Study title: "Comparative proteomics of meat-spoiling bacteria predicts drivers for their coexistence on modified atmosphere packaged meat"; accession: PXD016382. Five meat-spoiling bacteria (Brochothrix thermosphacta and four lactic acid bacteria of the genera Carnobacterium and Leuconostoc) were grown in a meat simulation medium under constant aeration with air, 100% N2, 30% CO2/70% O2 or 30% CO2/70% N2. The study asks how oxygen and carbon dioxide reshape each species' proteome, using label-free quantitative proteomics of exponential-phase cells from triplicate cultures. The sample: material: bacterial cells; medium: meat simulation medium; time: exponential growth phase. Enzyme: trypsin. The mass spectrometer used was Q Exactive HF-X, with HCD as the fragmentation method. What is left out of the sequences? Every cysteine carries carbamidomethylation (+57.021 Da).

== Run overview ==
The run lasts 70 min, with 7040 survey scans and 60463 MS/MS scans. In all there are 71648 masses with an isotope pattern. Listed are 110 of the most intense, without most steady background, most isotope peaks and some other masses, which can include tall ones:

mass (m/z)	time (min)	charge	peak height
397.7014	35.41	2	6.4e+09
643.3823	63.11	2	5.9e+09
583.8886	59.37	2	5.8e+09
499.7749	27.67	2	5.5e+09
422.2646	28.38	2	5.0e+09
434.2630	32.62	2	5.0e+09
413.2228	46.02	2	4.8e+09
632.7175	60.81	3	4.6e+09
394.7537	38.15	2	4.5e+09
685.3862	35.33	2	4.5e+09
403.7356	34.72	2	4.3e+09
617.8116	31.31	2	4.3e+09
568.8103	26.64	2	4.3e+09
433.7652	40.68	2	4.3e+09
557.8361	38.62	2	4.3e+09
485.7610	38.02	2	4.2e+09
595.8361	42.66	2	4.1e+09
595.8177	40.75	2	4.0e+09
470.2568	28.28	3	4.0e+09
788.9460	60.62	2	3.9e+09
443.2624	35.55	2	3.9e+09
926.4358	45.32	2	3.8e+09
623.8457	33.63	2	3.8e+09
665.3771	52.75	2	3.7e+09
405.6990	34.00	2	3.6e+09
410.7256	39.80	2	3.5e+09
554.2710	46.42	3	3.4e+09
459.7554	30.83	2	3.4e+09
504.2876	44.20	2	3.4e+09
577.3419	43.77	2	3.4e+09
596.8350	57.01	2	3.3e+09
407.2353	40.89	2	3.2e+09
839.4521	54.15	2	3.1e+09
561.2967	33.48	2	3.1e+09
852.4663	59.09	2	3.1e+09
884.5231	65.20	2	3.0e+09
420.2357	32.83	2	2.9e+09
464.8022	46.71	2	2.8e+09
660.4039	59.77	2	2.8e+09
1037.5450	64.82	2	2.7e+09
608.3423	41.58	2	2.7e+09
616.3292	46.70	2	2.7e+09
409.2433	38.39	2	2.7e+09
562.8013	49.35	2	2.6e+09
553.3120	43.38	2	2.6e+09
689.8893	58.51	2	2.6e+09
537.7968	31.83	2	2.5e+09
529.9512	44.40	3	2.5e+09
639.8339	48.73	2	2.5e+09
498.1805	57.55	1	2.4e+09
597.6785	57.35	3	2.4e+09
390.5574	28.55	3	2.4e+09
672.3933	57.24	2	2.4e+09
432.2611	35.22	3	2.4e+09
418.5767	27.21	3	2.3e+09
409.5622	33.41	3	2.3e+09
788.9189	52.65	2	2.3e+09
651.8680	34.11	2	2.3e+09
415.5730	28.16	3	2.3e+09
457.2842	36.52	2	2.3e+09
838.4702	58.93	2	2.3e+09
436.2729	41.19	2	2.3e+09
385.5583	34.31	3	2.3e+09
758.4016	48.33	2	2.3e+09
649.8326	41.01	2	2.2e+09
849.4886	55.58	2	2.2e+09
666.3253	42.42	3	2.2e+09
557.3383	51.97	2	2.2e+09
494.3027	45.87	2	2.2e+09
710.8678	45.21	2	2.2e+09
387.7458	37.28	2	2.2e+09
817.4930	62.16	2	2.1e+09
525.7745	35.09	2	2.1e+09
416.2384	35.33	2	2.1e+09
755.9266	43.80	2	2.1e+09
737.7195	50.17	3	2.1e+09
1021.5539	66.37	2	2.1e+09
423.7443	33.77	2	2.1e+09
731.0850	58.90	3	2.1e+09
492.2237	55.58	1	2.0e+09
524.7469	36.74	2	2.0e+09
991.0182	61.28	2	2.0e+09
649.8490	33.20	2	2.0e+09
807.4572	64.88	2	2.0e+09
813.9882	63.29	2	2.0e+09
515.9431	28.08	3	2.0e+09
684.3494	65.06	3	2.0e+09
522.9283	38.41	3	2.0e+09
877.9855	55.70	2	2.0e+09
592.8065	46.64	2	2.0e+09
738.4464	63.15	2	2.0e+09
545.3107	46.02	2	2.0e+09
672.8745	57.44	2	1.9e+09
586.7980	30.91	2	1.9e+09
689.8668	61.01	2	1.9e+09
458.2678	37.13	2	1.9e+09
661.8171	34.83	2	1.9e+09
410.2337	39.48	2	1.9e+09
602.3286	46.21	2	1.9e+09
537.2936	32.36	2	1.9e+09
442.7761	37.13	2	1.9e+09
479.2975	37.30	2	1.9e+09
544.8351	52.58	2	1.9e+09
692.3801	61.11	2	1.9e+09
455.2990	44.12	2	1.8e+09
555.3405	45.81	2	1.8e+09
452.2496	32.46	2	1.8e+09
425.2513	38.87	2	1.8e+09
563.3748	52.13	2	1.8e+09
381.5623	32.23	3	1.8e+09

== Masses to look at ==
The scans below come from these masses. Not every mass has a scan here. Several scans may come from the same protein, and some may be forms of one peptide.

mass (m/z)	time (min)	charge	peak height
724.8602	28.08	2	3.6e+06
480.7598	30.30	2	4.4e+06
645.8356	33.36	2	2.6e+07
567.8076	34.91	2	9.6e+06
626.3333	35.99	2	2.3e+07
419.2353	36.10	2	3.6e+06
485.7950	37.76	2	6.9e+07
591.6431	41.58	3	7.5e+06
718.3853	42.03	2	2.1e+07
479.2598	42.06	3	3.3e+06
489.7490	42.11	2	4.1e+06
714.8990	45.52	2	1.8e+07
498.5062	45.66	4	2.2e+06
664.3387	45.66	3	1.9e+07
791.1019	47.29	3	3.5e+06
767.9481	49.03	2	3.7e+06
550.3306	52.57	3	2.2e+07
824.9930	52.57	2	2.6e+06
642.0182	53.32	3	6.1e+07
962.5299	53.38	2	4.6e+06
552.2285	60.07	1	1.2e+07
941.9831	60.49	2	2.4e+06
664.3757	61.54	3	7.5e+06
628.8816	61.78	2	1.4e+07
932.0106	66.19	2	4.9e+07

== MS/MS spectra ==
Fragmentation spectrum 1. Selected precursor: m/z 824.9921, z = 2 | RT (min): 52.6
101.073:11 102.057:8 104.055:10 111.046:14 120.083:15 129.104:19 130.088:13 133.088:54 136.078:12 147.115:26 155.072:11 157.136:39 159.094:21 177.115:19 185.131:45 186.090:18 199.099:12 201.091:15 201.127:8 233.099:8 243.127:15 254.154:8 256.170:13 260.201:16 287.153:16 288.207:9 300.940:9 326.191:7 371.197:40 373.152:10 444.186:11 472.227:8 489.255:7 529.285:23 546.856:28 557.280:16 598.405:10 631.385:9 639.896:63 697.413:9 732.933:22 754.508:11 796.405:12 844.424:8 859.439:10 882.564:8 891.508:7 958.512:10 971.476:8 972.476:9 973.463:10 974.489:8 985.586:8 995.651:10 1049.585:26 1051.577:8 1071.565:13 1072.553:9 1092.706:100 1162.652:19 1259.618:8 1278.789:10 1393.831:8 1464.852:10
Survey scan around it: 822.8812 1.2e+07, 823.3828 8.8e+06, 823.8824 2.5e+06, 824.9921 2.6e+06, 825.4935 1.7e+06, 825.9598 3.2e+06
Likeliest peptide: AIADWPLQRPQLLK
Conf.: almost certain, 99%
Fragment annotation:
147.115	y1
260.201	y2
598.405	y5
754.508	y6
882.564	y7
995.651	y8
1092.706	y9
546.856	y9²⁺
1278.789	y10
639.896	y10²⁺
697.413	y11²⁺
1464.852	y12
732.933	y12²⁺
185.131	b2
256.170	b3
371.197	b4
557.280	b5
1051.577	b9
129.104	y1-H2O
130.088	y1-NH3
631.385	y10-NH3²⁺
157.136	a2
529.285	a5
101.073	Q immonium
159.094	W immonium

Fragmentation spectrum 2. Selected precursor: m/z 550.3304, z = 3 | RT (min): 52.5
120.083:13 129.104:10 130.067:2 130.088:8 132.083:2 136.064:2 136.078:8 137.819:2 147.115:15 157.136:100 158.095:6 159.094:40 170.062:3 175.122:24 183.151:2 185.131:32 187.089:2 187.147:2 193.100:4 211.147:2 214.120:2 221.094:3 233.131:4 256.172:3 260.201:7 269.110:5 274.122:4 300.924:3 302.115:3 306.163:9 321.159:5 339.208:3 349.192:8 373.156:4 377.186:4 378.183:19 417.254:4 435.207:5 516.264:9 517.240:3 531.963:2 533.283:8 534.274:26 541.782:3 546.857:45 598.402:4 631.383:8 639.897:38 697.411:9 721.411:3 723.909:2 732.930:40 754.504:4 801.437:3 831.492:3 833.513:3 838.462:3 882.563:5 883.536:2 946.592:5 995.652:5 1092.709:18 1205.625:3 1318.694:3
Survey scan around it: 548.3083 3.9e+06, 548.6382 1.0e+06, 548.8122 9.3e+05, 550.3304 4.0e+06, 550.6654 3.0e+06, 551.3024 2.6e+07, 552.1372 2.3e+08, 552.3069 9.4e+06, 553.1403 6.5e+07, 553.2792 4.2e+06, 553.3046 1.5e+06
The same neutral mass as scan 1, in a different charge state and at about the same time. The peaks in common include that scan's y6, y7, y8, y9, y9²⁺, y10²⁺, y11²⁺ and y12²⁺.
Likeliest peptide: AIADWPLQRPQLLK
Conf.: almost certain, 99%
Fragment annotation:
147.115	y1
260.201	y2
187.147	y3²⁺
598.402	y5
754.504	y6
882.563	y7
995.652	y8
1092.709	y9
546.857	y9²⁺
639.897	y10²⁺
697.411	y11²⁺
732.930	y12²⁺
185.131	b2
256.172	b3
129.104	y1-H2O
130.088	y1-NH3
631.383	y10-NH3²⁺
157.136	a2
183.151	internal PL-CO
211.147	internal PL
274.122	internal DW-CO
302.115	internal DW
339.208	internal PLQ
373.156	internal ADW
159.094	W immonium

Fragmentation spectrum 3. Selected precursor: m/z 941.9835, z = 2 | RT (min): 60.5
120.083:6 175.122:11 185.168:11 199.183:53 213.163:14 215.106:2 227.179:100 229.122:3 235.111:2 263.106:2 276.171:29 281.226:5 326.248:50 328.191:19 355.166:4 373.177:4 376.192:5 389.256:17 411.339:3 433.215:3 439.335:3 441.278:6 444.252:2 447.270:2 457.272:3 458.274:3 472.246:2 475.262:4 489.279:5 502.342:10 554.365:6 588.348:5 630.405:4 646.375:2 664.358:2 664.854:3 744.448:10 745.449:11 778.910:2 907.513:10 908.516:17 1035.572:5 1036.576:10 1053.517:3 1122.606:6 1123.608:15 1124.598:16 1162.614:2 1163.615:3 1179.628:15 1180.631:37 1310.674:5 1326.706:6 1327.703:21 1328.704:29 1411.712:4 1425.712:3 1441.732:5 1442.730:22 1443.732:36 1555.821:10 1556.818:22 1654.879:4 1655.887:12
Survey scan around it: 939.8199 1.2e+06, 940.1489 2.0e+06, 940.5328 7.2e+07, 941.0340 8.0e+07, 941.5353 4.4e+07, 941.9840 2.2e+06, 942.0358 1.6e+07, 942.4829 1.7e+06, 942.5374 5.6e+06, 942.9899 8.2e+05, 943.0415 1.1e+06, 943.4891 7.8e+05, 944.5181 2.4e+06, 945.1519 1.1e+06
Likeliest peptide: DVTGVTSVATYVEDIEGK
Conf.: highly likely, 90%
Fragment annotation:
1053.517	y9
1310.674	y12
1411.712	y13
215.106	b2
373.177	b4
472.246	b5
355.166	b4-H2O
444.252	a5
Likely also present: IIVLDFGSQYNQLITR, charge 2, m/z 940.53; its peaks: y1 175.122, b2 227.179, y2 276.171, b3 326.248, y3 389.256, b4 439.335, y4 502.342, b5 554.365, y5 630.405, y6 744.448, y7 907.513, y8 1035.572, y9 1122.606, y10 1179.628, y11 1326.706, y12 1441.732

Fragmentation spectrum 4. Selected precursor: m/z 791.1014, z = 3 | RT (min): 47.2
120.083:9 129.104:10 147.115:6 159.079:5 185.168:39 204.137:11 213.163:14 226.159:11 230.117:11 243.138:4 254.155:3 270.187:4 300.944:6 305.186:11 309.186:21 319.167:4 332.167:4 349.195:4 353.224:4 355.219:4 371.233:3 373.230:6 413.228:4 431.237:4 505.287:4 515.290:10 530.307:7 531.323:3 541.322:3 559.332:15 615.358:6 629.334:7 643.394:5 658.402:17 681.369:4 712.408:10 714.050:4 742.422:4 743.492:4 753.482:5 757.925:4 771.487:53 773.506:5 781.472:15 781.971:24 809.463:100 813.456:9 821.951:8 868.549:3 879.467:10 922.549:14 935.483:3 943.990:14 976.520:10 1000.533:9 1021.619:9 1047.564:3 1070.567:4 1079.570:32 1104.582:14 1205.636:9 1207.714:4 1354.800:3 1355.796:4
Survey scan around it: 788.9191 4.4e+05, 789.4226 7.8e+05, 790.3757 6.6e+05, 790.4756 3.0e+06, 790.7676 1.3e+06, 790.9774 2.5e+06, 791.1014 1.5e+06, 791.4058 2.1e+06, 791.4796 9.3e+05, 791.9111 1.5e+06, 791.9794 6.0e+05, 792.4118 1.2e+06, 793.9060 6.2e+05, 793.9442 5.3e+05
Likeliest peptide: LVGTLEDQGVEIRGDETVQAIK at M+1
Conf.: highly likely, 90%
Fragment annotation:
147.115	y1
615.358	y11²⁺
757.925	y14²⁺
821.951	y15²⁺
879.467	y16²⁺
943.990	y17²⁺
1000.533	y18²⁺
1079.570	y20²⁺
213.163	b2
270.187	b3
371.233	b4
129.104	y1-H2O
935.483	y17-NH3²⁺
1070.567	y20-H2O²⁺
353.224	b4-H2O
185.168	a2

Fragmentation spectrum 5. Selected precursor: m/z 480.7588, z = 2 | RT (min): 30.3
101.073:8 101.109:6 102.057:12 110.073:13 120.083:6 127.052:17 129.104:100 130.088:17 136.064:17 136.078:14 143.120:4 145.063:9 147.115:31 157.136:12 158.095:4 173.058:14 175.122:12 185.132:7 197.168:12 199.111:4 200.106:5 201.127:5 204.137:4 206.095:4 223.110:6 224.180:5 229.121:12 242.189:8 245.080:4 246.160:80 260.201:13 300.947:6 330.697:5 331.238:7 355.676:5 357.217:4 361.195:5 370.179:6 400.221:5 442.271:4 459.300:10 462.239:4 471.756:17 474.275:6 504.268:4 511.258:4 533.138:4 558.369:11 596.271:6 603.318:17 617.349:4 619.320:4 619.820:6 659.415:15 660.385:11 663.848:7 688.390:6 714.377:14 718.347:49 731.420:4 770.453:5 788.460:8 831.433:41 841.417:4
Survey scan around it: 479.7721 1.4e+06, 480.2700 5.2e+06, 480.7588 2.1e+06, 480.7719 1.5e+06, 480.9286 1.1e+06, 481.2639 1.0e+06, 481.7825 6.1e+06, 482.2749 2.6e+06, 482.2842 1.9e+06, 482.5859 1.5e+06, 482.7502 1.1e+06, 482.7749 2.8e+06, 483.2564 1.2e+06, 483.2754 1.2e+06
Likeliest peptide: GDETVQAIK
Conf.: almost certain, 99%
Fragment annotation:
147.115	y1
260.201	y2
331.238	y3
459.300	y4
558.369	y5
659.415	y6
788.460	y7
173.058	b2
129.104	y1-H2O
130.088	y1-NH3
242.189	y2-H2O
442.271	y4-NH3
770.453	y7-H2O
145.063	a2
471.756	precursor-H2O²⁺
101.073	Q immonium
101.109	K immonium
102.057	E immonium

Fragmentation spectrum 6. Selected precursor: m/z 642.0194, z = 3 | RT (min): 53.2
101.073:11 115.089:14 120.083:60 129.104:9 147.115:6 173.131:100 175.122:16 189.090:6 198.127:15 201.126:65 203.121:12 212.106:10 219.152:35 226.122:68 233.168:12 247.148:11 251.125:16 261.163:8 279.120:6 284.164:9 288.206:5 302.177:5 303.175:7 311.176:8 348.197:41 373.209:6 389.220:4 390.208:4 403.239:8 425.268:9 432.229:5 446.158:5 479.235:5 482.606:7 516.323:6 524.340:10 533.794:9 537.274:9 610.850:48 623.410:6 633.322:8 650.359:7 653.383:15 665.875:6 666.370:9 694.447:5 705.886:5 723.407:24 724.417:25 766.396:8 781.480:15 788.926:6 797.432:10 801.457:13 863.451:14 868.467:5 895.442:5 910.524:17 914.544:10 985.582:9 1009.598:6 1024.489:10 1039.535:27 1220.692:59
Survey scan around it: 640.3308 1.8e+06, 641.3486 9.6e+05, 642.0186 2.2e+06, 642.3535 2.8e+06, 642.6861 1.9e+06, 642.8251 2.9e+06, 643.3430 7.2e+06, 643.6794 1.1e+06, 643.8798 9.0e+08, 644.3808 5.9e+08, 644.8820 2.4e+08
Likeliest peptide: TVFMPQPNVESAVVHLR
Conf.: almost certain, 99%
Fragment annotation:
175.122	y1
288.206	y2
425.268	y3
524.340	y4
623.410	y5
694.447	y6
781.480	y7
910.524	y8
1009.598	y9
1220.692	y11
610.850	y11²⁺
723.407	y13²⁺
788.926	y14²⁺
201.126	b2
348.197	b3
479.235	b4
665.875	y12-H2O²⁺
666.370	y12-NH3²⁺
173.131	a2
198.127	internal PQ-CO
212.106	internal PN
219.152	internal VF-CO
226.122	internal PQ
247.148	internal VF
251.125	internal FM-CO
279.120	internal FM
311.176	internal PNV
101.073	Q immonium
120.083	F immonium

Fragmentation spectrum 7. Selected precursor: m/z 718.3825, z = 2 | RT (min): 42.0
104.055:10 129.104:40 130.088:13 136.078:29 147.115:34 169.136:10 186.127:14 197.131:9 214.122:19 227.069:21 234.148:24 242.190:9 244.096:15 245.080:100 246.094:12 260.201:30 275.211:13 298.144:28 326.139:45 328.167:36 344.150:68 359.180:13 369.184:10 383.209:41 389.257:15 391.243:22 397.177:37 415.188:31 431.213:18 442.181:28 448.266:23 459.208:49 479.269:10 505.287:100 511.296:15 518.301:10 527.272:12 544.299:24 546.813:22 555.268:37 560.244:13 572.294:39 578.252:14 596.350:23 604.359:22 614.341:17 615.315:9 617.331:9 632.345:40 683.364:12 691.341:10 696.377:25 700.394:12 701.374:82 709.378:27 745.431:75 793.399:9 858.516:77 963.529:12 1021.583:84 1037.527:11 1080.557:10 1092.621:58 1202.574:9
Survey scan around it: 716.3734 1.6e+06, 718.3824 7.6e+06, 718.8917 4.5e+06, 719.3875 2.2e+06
Likeliest peptide: EDVAYLLNENKK
Conf.: almost certain, 99%
Fragment annotation:
147.115	y1
275.211	y2
389.257	y3
518.301	y4
632.345	y5
745.431	y6
858.516	y7
1021.583	y8
511.296	y8²⁺
1092.621	y9
546.813	y9²⁺
596.350	y10²⁺
245.080	b2
344.150	b3
415.188	b4
578.252	b5
691.341	b6
129.104	y1-H2O
130.088	y1-NH3
614.341	y5-H2O
615.315	y5-NH3
227.069	b2-H2O
326.139	b3-H2O
397.177	b4-H2O
560.244	b5-H2O
709.378	precursor-H2O²⁺
244.096	internal NE
136.078	Y immonium

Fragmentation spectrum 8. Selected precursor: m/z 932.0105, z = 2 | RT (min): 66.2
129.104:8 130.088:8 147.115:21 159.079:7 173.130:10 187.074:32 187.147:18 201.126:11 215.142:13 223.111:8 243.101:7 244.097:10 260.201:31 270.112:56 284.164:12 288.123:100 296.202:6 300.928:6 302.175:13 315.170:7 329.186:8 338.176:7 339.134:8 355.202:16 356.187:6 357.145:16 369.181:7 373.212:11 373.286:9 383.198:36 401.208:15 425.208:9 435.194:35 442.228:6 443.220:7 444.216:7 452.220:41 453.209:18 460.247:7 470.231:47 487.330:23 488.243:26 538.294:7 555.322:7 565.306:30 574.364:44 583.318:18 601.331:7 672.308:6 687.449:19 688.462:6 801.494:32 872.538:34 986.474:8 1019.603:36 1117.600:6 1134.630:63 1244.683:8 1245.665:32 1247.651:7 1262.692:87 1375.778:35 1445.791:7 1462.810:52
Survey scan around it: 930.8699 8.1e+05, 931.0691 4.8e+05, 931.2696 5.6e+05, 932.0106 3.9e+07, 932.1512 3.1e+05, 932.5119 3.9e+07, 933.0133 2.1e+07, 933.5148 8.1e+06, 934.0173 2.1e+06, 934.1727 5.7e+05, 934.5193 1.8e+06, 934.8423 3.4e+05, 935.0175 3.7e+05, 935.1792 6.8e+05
Likeliest peptide: GETLSIQDFANLSNILK
Conf.: almost certain, 99%
Fragment annotation:
147.115	y1
260.201	y2
373.286	y3
487.330	y4
574.364	y5
687.449	y6
801.494	y7
872.538	y8
1019.603	y9
1134.630	y10
1262.692	y11
1375.778	y12
1462.810	y13
187.074	b2
288.123	b3
401.208	b4
488.243	b5
601.331	b6
129.104	y1-H2O
130.088	y1-NH3
1117.600	y10-NH3
1244.683	y11-H2O
1245.665	y11-NH3
1445.791	y13-NH3
270.112	b3-H2O
383.198	b4-H2O
470.231	b5-H2O
583.318	b6-H2O
159.079	a2
373.212	a4
460.247	a5
173.130	internal LS-CO
187.147	internal TL-CO
201.126	internal LS
215.142	internal TL
244.097	internal QD
284.164	internal TLS-H2O
302.175	internal TLS
315.170	internal NLS
329.186	internal SIQ
444.216	internal SIQD

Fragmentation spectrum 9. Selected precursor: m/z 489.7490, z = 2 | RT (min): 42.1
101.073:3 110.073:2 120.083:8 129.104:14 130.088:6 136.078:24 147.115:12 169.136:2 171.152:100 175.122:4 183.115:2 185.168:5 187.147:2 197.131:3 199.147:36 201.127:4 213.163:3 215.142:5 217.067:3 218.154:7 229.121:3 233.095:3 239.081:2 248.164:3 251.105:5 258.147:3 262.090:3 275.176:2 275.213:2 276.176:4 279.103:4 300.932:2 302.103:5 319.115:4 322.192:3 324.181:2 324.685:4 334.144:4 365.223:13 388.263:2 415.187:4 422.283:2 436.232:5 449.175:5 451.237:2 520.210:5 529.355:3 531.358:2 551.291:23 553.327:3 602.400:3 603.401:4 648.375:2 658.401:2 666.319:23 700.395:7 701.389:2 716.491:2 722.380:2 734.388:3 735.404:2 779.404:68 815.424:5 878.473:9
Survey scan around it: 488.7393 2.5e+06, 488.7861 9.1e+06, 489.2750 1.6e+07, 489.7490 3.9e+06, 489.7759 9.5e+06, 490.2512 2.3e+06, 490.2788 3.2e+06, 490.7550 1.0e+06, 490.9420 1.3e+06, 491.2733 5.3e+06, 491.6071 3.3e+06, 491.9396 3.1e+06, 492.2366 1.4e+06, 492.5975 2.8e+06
Likeliest peptide: YDFMFKK
Conf.: almost certain, 99%
Fragment annotation:
147.115	y1
275.213	y2
422.283	y3
553.327	y4
700.395	y5
815.424	y6
279.103	b2
129.104	y1-H2O
130.088	y1-NH3
251.105	a2
120.083	F immonium
136.078	Y immonium

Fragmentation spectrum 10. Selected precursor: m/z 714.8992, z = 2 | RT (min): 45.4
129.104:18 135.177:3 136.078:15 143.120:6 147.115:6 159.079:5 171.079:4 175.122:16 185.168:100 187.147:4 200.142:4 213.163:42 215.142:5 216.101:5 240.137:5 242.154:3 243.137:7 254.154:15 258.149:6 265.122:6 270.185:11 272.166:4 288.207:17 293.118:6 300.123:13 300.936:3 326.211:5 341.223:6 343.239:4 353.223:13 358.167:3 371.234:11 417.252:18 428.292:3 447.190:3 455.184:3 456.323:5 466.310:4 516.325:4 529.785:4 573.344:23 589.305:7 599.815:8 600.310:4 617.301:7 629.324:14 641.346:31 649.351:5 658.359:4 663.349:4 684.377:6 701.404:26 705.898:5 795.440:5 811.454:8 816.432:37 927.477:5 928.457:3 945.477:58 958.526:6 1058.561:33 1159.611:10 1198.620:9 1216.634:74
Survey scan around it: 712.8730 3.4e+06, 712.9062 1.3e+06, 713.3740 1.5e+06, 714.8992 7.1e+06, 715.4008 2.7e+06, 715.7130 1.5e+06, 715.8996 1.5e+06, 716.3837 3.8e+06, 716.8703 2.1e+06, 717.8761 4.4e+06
Likeliest peptide: LVGTLEDQGVEIR
Conf.: almost certain, 99%
Fragment annotation:
175.122	y1
288.207	y2
417.252	y3
516.325	y4
573.344	y5
701.404	y6
816.432	y7
945.477	y8
1058.561	y9
529.785	y9²⁺
1159.611	y10
1216.634	y11
658.359	y12²⁺
213.163	b2
270.185	b3
371.234	b4
684.377	y6-NH3
928.457	y8-NH3
1198.620	y11-H2O
599.815	y11-H2O²⁺
600.310	y11-NH3²⁺
649.351	y12-H2O²⁺
353.223	b4-H2O
466.310	b5-H2O
185.168	a2
343.239	a4
705.898	precursor-H2O²⁺
159.079	internal GT
187.147	internal TL-CO
215.142	internal TL
240.137	internal VGT-H2O
243.137	internal LE
254.154	internal GTL-H2O
258.149	internal VGT
272.166	internal GTL
358.167	internal LED

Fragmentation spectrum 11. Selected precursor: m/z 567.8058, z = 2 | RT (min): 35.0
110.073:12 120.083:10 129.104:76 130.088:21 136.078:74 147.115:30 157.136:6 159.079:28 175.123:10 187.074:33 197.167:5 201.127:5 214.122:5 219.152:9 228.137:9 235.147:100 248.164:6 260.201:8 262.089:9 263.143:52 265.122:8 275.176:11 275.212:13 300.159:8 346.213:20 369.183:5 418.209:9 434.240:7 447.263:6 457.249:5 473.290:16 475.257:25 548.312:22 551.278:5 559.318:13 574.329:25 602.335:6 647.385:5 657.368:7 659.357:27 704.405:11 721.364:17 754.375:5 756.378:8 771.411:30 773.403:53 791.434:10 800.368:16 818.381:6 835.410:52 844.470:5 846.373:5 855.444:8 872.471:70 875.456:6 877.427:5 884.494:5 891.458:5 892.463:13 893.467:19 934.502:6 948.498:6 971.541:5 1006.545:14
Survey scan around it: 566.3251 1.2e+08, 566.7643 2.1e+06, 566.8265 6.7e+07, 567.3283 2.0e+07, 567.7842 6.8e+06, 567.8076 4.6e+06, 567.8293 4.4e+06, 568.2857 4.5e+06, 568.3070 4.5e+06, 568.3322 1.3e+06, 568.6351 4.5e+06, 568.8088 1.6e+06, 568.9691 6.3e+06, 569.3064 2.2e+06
Likeliest peptide: YVVNGEGQLR
Conf.: almost certain, 99%
Fragment annotation:
175.123	y1
473.290	y4
602.335	y5
659.357	y6
773.403	y7
872.471	y8
971.541	y9
263.143	b2
756.378	y7-NH3
855.444	y8-NH3
235.147	a2
136.078	Y immonium

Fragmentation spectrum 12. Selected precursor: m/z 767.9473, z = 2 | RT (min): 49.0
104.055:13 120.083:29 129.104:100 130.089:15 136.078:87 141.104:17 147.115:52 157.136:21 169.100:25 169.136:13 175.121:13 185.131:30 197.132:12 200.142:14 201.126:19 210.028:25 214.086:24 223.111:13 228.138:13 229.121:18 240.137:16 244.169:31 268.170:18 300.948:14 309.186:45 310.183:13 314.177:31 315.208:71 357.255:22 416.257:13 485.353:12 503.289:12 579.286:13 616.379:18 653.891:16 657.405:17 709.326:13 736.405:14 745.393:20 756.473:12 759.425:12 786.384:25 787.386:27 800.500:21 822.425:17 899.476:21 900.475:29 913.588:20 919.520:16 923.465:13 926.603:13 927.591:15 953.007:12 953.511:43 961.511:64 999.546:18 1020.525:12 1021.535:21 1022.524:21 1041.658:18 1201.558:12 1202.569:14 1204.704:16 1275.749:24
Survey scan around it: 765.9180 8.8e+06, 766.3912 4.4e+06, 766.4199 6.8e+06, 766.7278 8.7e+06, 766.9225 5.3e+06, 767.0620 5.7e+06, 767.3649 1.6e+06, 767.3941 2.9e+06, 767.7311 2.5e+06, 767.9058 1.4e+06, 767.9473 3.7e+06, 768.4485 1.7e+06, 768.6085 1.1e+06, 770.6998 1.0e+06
Likeliest peptide: KMAYQLAILSTPAK
Conf.: almost certain, 99%
Fragment annotation:
147.115	y1
315.208	y3
416.257	y4
503.289	y5
616.379	y6
800.500	y8
913.588	y9
1041.658	y10
1204.704	y11
1275.749	y12
919.520	b8
129.104	y1-H2O
130.089	y1-NH3
200.142	y2-H2O
201.126	y2-NH3
104.055	M immonium
136.078	Y immonium

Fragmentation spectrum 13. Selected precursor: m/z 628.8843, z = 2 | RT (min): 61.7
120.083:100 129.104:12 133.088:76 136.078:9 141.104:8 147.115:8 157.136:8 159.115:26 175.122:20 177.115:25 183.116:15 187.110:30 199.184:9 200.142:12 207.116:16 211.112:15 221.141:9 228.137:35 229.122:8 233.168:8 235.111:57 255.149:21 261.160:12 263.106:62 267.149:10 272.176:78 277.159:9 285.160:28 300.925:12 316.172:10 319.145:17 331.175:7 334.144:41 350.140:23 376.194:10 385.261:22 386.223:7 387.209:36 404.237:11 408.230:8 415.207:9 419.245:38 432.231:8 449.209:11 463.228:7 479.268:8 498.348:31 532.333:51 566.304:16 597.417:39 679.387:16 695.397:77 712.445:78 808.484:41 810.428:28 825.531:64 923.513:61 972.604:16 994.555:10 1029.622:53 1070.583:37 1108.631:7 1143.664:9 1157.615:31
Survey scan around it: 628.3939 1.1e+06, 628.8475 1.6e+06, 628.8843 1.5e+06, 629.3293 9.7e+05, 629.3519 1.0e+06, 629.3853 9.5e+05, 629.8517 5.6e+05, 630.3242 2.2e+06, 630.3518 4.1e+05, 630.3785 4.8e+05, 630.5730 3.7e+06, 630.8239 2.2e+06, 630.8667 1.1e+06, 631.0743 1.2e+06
Likeliest peptide: LNGFIDVLIPR
Conf.: almost certain, 99%
Fragment annotation:
175.122	y1
272.176	y2
385.261	y3
498.348	y4
597.417	y5
712.445	y6
825.531	y7
972.604	y8
1029.622	y9
1143.664	y10
228.137	b2
285.160	b3
432.231	b4
255.149	y2-NH3
211.112	b2-NH3
267.149	b3-H2O
415.207	b4-NH3
200.142	a2
404.237	a4
229.122	internal ID
319.145	internal NGF
376.194	internal FID
120.083	F immonium
Likely also present: DFAIMLSAFNK, charge 2, m/z 628.83; its peaks: y1 147.115, y2 261.160, b2 263.106, b3 334.144, y3 408.230, y4 479.268, y5 566.304, y6 679.387, y7 810.428, y8 923.513, y9 994.555

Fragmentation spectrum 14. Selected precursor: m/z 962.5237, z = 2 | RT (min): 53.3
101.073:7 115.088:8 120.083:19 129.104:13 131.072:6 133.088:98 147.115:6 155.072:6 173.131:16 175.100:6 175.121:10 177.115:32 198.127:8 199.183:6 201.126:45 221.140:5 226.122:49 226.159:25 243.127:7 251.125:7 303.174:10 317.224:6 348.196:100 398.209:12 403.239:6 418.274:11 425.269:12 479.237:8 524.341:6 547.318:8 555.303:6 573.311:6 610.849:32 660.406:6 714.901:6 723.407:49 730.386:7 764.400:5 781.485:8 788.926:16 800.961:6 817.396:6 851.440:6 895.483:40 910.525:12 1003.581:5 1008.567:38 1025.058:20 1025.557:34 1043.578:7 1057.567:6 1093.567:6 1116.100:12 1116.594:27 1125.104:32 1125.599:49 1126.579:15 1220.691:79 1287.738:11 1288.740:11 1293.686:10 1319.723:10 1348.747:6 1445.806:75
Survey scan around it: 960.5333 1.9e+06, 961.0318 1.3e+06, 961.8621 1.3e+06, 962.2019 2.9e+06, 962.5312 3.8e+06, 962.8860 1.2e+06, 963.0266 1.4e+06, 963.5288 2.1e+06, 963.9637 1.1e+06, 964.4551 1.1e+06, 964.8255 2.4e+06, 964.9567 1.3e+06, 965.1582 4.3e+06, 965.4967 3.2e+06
Same neutral mass as scan 6, at another charge and at about the same time. Recurring here: scan 6's y3, y4, y7, y8, y11, y11²⁺, y13²⁺ and y14²⁺.
Likeliest peptide: TVFMPQPNVESAVVHLR
Conf.: almost certain, 99%
Fragment annotation:
175.121	y1
425.269	y3
524.341	y4
781.485	y7
910.525	y8
1220.691	y11
610.849	y11²⁺
1348.747	y12
1445.806	y13
723.407	y13²⁺
788.926	y14²⁺
201.126	b2
348.196	b3
479.237	b4
173.131	a2
101.073	Q immonium
120.083	F immonium

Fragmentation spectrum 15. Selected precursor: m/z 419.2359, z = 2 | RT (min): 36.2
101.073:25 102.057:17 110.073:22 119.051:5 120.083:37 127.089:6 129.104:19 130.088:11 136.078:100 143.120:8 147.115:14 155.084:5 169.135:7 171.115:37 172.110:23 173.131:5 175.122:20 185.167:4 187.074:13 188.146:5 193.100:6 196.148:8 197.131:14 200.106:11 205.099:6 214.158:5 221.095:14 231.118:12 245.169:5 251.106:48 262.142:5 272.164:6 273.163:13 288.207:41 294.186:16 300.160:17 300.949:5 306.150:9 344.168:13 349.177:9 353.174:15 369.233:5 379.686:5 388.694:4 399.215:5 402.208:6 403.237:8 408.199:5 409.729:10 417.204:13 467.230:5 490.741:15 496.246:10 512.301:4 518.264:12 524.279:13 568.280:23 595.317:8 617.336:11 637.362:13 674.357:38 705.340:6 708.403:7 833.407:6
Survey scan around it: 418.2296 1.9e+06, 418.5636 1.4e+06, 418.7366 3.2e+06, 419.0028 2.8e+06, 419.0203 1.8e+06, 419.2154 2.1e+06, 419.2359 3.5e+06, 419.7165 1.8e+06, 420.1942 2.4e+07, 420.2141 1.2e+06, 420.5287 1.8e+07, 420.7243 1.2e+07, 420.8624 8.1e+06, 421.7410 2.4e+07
Likeliest peptide: QIVFSDK at M+1
Conf.: highly likely, 95%
Fragment annotation:
147.115	y1
262.142	y2
349.177	y3
496.246	y4
595.317	y5
708.403	y6
129.104	y1-H2O
130.088	y1-NH3
101.073	a1
214.158	a2
409.729	precursor-H2O²⁺
120.083	F immonium

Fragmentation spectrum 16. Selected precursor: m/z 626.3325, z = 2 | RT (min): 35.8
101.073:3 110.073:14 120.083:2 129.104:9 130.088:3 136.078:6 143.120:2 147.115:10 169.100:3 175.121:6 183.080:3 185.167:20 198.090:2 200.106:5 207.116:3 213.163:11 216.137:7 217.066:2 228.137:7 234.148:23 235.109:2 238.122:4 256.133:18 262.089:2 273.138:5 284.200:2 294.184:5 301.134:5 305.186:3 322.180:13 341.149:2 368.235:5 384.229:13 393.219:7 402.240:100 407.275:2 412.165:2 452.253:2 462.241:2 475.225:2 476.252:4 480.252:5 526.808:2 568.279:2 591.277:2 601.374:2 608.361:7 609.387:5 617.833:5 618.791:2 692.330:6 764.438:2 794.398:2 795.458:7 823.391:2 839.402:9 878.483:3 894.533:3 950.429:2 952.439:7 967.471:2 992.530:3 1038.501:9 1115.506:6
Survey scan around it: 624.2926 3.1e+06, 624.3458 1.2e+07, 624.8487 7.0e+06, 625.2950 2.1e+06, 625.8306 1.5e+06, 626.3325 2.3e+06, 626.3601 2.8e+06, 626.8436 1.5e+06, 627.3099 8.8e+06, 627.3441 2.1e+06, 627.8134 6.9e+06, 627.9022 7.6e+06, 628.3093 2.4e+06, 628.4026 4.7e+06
Likeliest peptide: no reliable match

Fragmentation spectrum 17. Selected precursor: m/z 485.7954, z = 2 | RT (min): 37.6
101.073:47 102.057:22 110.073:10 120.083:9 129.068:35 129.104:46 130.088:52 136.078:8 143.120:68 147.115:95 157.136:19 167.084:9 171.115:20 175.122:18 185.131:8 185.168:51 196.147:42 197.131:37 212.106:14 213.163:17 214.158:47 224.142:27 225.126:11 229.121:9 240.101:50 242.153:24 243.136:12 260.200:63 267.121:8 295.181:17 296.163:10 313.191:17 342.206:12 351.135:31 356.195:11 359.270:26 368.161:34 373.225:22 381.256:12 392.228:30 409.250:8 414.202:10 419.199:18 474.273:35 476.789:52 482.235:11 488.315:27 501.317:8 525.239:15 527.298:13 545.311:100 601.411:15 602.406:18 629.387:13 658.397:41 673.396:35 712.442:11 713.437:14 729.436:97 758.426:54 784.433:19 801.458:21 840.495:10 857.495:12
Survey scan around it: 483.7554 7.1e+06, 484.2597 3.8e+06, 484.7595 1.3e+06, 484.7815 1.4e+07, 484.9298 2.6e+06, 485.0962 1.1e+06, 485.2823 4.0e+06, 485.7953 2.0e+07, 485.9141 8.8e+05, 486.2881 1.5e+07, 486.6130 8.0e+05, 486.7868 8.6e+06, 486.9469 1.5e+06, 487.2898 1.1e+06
Likeliest peptide: QLAIATPTR
Conf.: almost certain, 99%
Fragment annotation:
175.122	y1
373.225	y3
474.273	y4
545.311	y5
658.397	y6
729.436	y7
242.153	b2
313.191	b3
356.195	y3-NH3
527.298	y5-H2O
224.142	b2-H2O
225.126	b2-NH3
295.181	b3-H2O
296.163	b3-NH3
409.250	b4-NH3
101.073	a1
214.158	a2
476.789	precursor-H2O²⁺

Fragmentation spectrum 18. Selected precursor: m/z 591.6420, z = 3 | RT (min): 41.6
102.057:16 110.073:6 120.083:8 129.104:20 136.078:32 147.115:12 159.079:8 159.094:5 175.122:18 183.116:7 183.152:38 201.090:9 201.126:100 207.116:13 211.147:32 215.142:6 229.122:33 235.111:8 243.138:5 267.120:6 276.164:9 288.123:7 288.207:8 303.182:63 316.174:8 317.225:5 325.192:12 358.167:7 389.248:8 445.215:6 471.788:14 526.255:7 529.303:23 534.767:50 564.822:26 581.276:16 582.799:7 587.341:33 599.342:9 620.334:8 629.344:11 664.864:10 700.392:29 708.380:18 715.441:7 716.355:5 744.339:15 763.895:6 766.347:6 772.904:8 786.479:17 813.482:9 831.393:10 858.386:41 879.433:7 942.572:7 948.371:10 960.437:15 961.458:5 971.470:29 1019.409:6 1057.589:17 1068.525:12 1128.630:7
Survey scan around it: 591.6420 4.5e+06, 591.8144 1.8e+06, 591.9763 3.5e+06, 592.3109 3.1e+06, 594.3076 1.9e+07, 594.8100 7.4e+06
Likeliest peptide: DLESAEAN[+0.9840]GVAKPMLAR
Conf.: almost certain, 99%
Fragment annotation:
175.122	y1
587.341	y5
715.441	y6
786.479	y7
942.572	y9
471.788	y9²⁺
1057.589	y10
529.303	y10²⁺
1128.630	y11
564.822	y11²⁺
629.344	y12²⁺
664.864	y13²⁺
708.380	y14²⁺
772.904	y15²⁺
229.122	b2
358.167	b3
620.334	y12-H2O²⁺
763.895	y15-H2O²⁺
201.126	a2
288.123	internal ESA
316.174	internal MLA
102.057	E immonium

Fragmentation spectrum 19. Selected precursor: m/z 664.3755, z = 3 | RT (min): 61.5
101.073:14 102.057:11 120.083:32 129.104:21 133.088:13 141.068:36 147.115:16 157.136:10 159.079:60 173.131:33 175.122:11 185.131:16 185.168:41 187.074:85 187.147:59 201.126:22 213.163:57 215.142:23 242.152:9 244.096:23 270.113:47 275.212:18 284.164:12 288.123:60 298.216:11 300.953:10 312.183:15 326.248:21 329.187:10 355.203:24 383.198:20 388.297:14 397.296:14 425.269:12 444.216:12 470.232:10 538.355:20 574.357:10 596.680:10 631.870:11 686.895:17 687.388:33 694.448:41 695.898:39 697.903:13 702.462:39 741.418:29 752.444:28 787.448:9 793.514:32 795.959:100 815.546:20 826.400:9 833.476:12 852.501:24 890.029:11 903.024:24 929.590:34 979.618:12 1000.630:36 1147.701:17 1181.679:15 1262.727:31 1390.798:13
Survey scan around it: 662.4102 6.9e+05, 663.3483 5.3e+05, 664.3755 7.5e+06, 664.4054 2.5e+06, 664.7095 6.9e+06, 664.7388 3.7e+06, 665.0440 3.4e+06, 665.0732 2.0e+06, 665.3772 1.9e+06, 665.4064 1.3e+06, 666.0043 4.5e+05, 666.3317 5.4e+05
Compared with scan 8, this peptide measures about 128.10 Da heavier. The peaks in common include scan 8's b2, b3 and y1. Moved by the same mass: that scan's y2 to 388.297 (y3 here), y5 to 702.462 (y6 here), y6 to 815.546 (y7 here), y7 to 929.590 (y8 here), y8 to 1000.630 (y9 here).
Likeliest peptide: GETLSIQDFANLSNILKK
Conf.: almost certain, 99%
Fragment annotation:
147.115	y1
275.212	y2
388.297	y3
702.462	y6
815.546	y7
929.590	y8
1000.630	y9
1147.701	y10
574.357	y10²⁺
1262.727	y11
631.870	y11²⁺
1390.798	y12
695.898	y12²⁺
752.444	y13²⁺
795.959	y14²⁺
852.501	y15²⁺
903.024	y16²⁺
187.074	b2
288.123	b3
129.104	y1-H2O
686.895	y12-H2O²⁺
687.388	y12-NH3²⁺
787.448	y14-NH3²⁺
270.113	b3-H2O
383.198	b4-H2O
470.232	b5-H2O
826.400	b8-H2O
159.079	a2
173.131	internal LS-CO
187.147	internal TL-CO
201.126	internal LS
215.142	internal TL
242.152	internal IQ
244.096	internal QD
329.187	internal SIQ
444.216	internal SIQD
101.073	Q immonium
102.057	E immonium
120.083	F immonium

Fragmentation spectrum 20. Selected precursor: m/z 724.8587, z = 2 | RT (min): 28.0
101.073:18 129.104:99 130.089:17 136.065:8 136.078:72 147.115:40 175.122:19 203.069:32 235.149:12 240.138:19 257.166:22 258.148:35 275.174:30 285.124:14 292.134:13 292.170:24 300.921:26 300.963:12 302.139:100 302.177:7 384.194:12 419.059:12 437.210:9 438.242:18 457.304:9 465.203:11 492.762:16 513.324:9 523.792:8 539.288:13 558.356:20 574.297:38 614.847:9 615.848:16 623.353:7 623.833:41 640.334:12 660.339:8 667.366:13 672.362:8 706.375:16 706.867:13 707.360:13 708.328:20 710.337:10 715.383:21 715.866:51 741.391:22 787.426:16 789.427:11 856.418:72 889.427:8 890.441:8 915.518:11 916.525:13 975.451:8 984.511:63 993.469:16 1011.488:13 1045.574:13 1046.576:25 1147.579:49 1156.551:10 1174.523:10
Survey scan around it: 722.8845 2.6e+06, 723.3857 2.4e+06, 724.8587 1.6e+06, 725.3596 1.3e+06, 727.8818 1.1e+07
Likeliest peptide: SDVYKDTTTYQK
Conf.: almost certain, 99%
Fragment annotation:
147.115	y1
275.174	y2
438.242	y3
539.288	y4
640.334	y5
741.391	y6
856.418	y7
984.511	y8
492.762	y8²⁺
1147.579	y9
574.297	y9²⁺
623.833	y10²⁺
203.069	b2
302.139	b3
465.203	b4
708.328	b6
1011.488	b9
129.104	y1-H2O
130.089	y1-NH3
257.166	y2-H2O
258.148	y2-NH3
993.469	b9-H2O
437.210	a4
292.134	internal YQ
292.170	internal YK
101.073	Q immonium
136.078	Y immonium

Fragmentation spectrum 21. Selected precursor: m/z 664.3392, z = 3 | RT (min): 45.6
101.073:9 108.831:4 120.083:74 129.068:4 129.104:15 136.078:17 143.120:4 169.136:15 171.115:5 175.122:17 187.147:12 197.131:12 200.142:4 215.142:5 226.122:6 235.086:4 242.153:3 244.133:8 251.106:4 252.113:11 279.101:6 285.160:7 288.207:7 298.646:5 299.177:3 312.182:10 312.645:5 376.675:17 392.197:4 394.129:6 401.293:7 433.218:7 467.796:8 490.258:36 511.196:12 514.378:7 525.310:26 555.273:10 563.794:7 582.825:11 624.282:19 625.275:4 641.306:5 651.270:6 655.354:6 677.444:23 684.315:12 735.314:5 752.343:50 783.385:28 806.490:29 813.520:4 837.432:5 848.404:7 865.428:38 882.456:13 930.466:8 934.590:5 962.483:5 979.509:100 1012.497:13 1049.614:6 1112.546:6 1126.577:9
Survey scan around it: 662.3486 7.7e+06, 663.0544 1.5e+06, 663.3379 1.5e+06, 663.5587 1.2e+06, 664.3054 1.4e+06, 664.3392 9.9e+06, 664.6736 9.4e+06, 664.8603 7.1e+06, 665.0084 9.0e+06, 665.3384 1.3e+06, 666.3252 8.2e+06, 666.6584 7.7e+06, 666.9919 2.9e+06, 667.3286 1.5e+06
Likeliest peptide: NHSGDIQLFPVVENEHR
Conf.: almost certain, 99%
Fragment annotation:
175.122	y1
312.182	y2
555.273	y4
684.315	y5
783.385	y6
392.197	y6²⁺
882.456	y7
979.509	y8
490.258	y8²⁺
1126.577	y9
563.794	y9²⁺
252.113	b2
511.196	b5
624.282	b6
312.645	b6²⁺
752.343	b7
376.675	b7²⁺
865.428	b8
433.218	b8²⁺
1012.497	b9
962.483	y8-NH3
930.466	y16-NH3²⁺
235.086	b2-NH3
735.314	b7-NH3
848.404	b8-NH3
837.432	a8
169.136	internal PV-CO
197.131	internal PV
242.153	internal IQ
101.073	Q immonium
120.083	F immonium
Likely also present: YDDKEYLILR, charge 2, m/z 664.36; its peaks: b2 279.101, y2 288.207, b3 394.129, y3 401.293, y4 514.378, b5 651.270, y5 677.444, y6 806.490, y7 934.590, y8 1049.614

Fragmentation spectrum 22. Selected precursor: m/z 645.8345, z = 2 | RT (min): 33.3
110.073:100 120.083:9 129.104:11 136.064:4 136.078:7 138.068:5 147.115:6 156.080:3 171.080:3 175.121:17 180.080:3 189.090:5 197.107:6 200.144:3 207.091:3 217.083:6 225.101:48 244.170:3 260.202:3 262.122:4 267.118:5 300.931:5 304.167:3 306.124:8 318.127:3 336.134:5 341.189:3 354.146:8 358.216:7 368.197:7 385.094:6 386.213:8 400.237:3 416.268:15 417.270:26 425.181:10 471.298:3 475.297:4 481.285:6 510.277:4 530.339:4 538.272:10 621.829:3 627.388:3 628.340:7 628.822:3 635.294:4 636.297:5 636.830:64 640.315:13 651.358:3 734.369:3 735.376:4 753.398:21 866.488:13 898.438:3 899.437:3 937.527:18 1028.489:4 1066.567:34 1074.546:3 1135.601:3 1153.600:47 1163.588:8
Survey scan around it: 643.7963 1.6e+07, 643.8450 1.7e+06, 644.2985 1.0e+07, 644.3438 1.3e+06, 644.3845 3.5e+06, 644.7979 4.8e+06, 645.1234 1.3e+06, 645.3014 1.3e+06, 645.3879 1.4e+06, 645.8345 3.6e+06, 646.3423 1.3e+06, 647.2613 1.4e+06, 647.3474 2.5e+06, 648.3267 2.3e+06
Likeliest peptide: HSEAILTNSYR
Conf.: almost certain, 99%
Fragment annotation:
175.121	y1
640.315	y5
753.398	y6
866.488	y7
937.527	y8
1066.567	y9
1153.600	y10
225.101	b2
354.146	b3
425.181	b4
538.272	b5
651.358	b6
368.197	y6-H2O²⁺
1135.601	y10-H2O
207.091	b2-H2O
336.134	b3-H2O
197.107	a2
510.277	a5
636.830	precursor-H2O²⁺
189.090	internal SE-CO
217.083	internal SE
110.073	H immonium
136.078	Y immonium

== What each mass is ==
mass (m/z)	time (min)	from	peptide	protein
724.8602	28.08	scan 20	SDVYKDTTTYQK	SSD domain-containing protein (A0A1D2LNN9)
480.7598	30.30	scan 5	GDETVQAIK	proA
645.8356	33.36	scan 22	HSEAILTNSYR	proA
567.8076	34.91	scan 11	YVVNGEGQLR	proA
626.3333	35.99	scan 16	not assigned	-
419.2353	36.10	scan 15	QIVFSDK at M+1	SSD domain-containing protein (A0A1D2LNN9)
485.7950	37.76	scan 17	QLAIATPTR	rsmA
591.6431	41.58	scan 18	DLESAEAN[+0.9840]GVAKPMLAR	proA
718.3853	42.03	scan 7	EDVAYLLNENKK	proA
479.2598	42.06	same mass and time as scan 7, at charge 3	EDVAYLLNENKK	proA
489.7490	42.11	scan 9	YDFMFKK	rsmA
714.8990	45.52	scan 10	LVGTLEDQGVEIR	proA
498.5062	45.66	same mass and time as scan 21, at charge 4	NHSGDIQLFPVVENEHR	purK
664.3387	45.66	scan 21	NHSGDIQLFPVVENEHR	purK
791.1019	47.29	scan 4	LVGTLEDQGVEIRGDETVQAIK at M+1	proA
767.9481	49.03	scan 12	KMAYQLAILSTPAK	proA
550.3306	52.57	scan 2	AIADWPLQRPQLLK	purK
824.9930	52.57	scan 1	AIADWPLQRPQLLK	purK
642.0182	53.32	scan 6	TVFMPQPNVESAVVHLR	rsmA
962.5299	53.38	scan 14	TVFMPQPNVESAVVHLR	rsmA
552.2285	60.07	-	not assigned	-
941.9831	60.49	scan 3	DVTGVTSVATYVEDIEGK	SSD domain-containing protein (A0A1D2LNN9)
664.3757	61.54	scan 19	GETLSIQDFANLSNILKK	rsmA
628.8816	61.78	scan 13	LNGFIDVLIPR	proA
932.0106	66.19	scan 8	GETLSIQDFANLSNILK	rsmA

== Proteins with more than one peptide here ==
- Scans 1, 2 and 21: 2 peptides of N5-carboxyaminoimidazole ribonucleotide synthase (purK, A0A1D2K8D7). These scans cover residues 198-214 and 295-308 of its 373 residues.
- Scans 3, 15 and 20: 3 peptides of SSD domain-containing protein (CNY62_04880, A0A1D2LNN9). These scans cover residues 51-62, 250-256 and 602-619 of its 861 residues.
- Scans 4, 5, 7, 10, 11, 12, 13, 18 and 22: 9 peptides of Gamma-glutamyl phosphate reductase (proA, A0A2X0QBY5). These scans cover residues 14-27, 40-68, 192-202, 275-296, 338-348 and 405-414 of its 415 residues.
- Scans 6, 8, 9, 14, 17 and 19: 5 peptides of Ribosomal RNA small subunit methyltransferase A (rsmA, A0A1D2KGN7). These scans cover residues 4-12, 20-26, 194-210 and 273-290 of its 297 residues.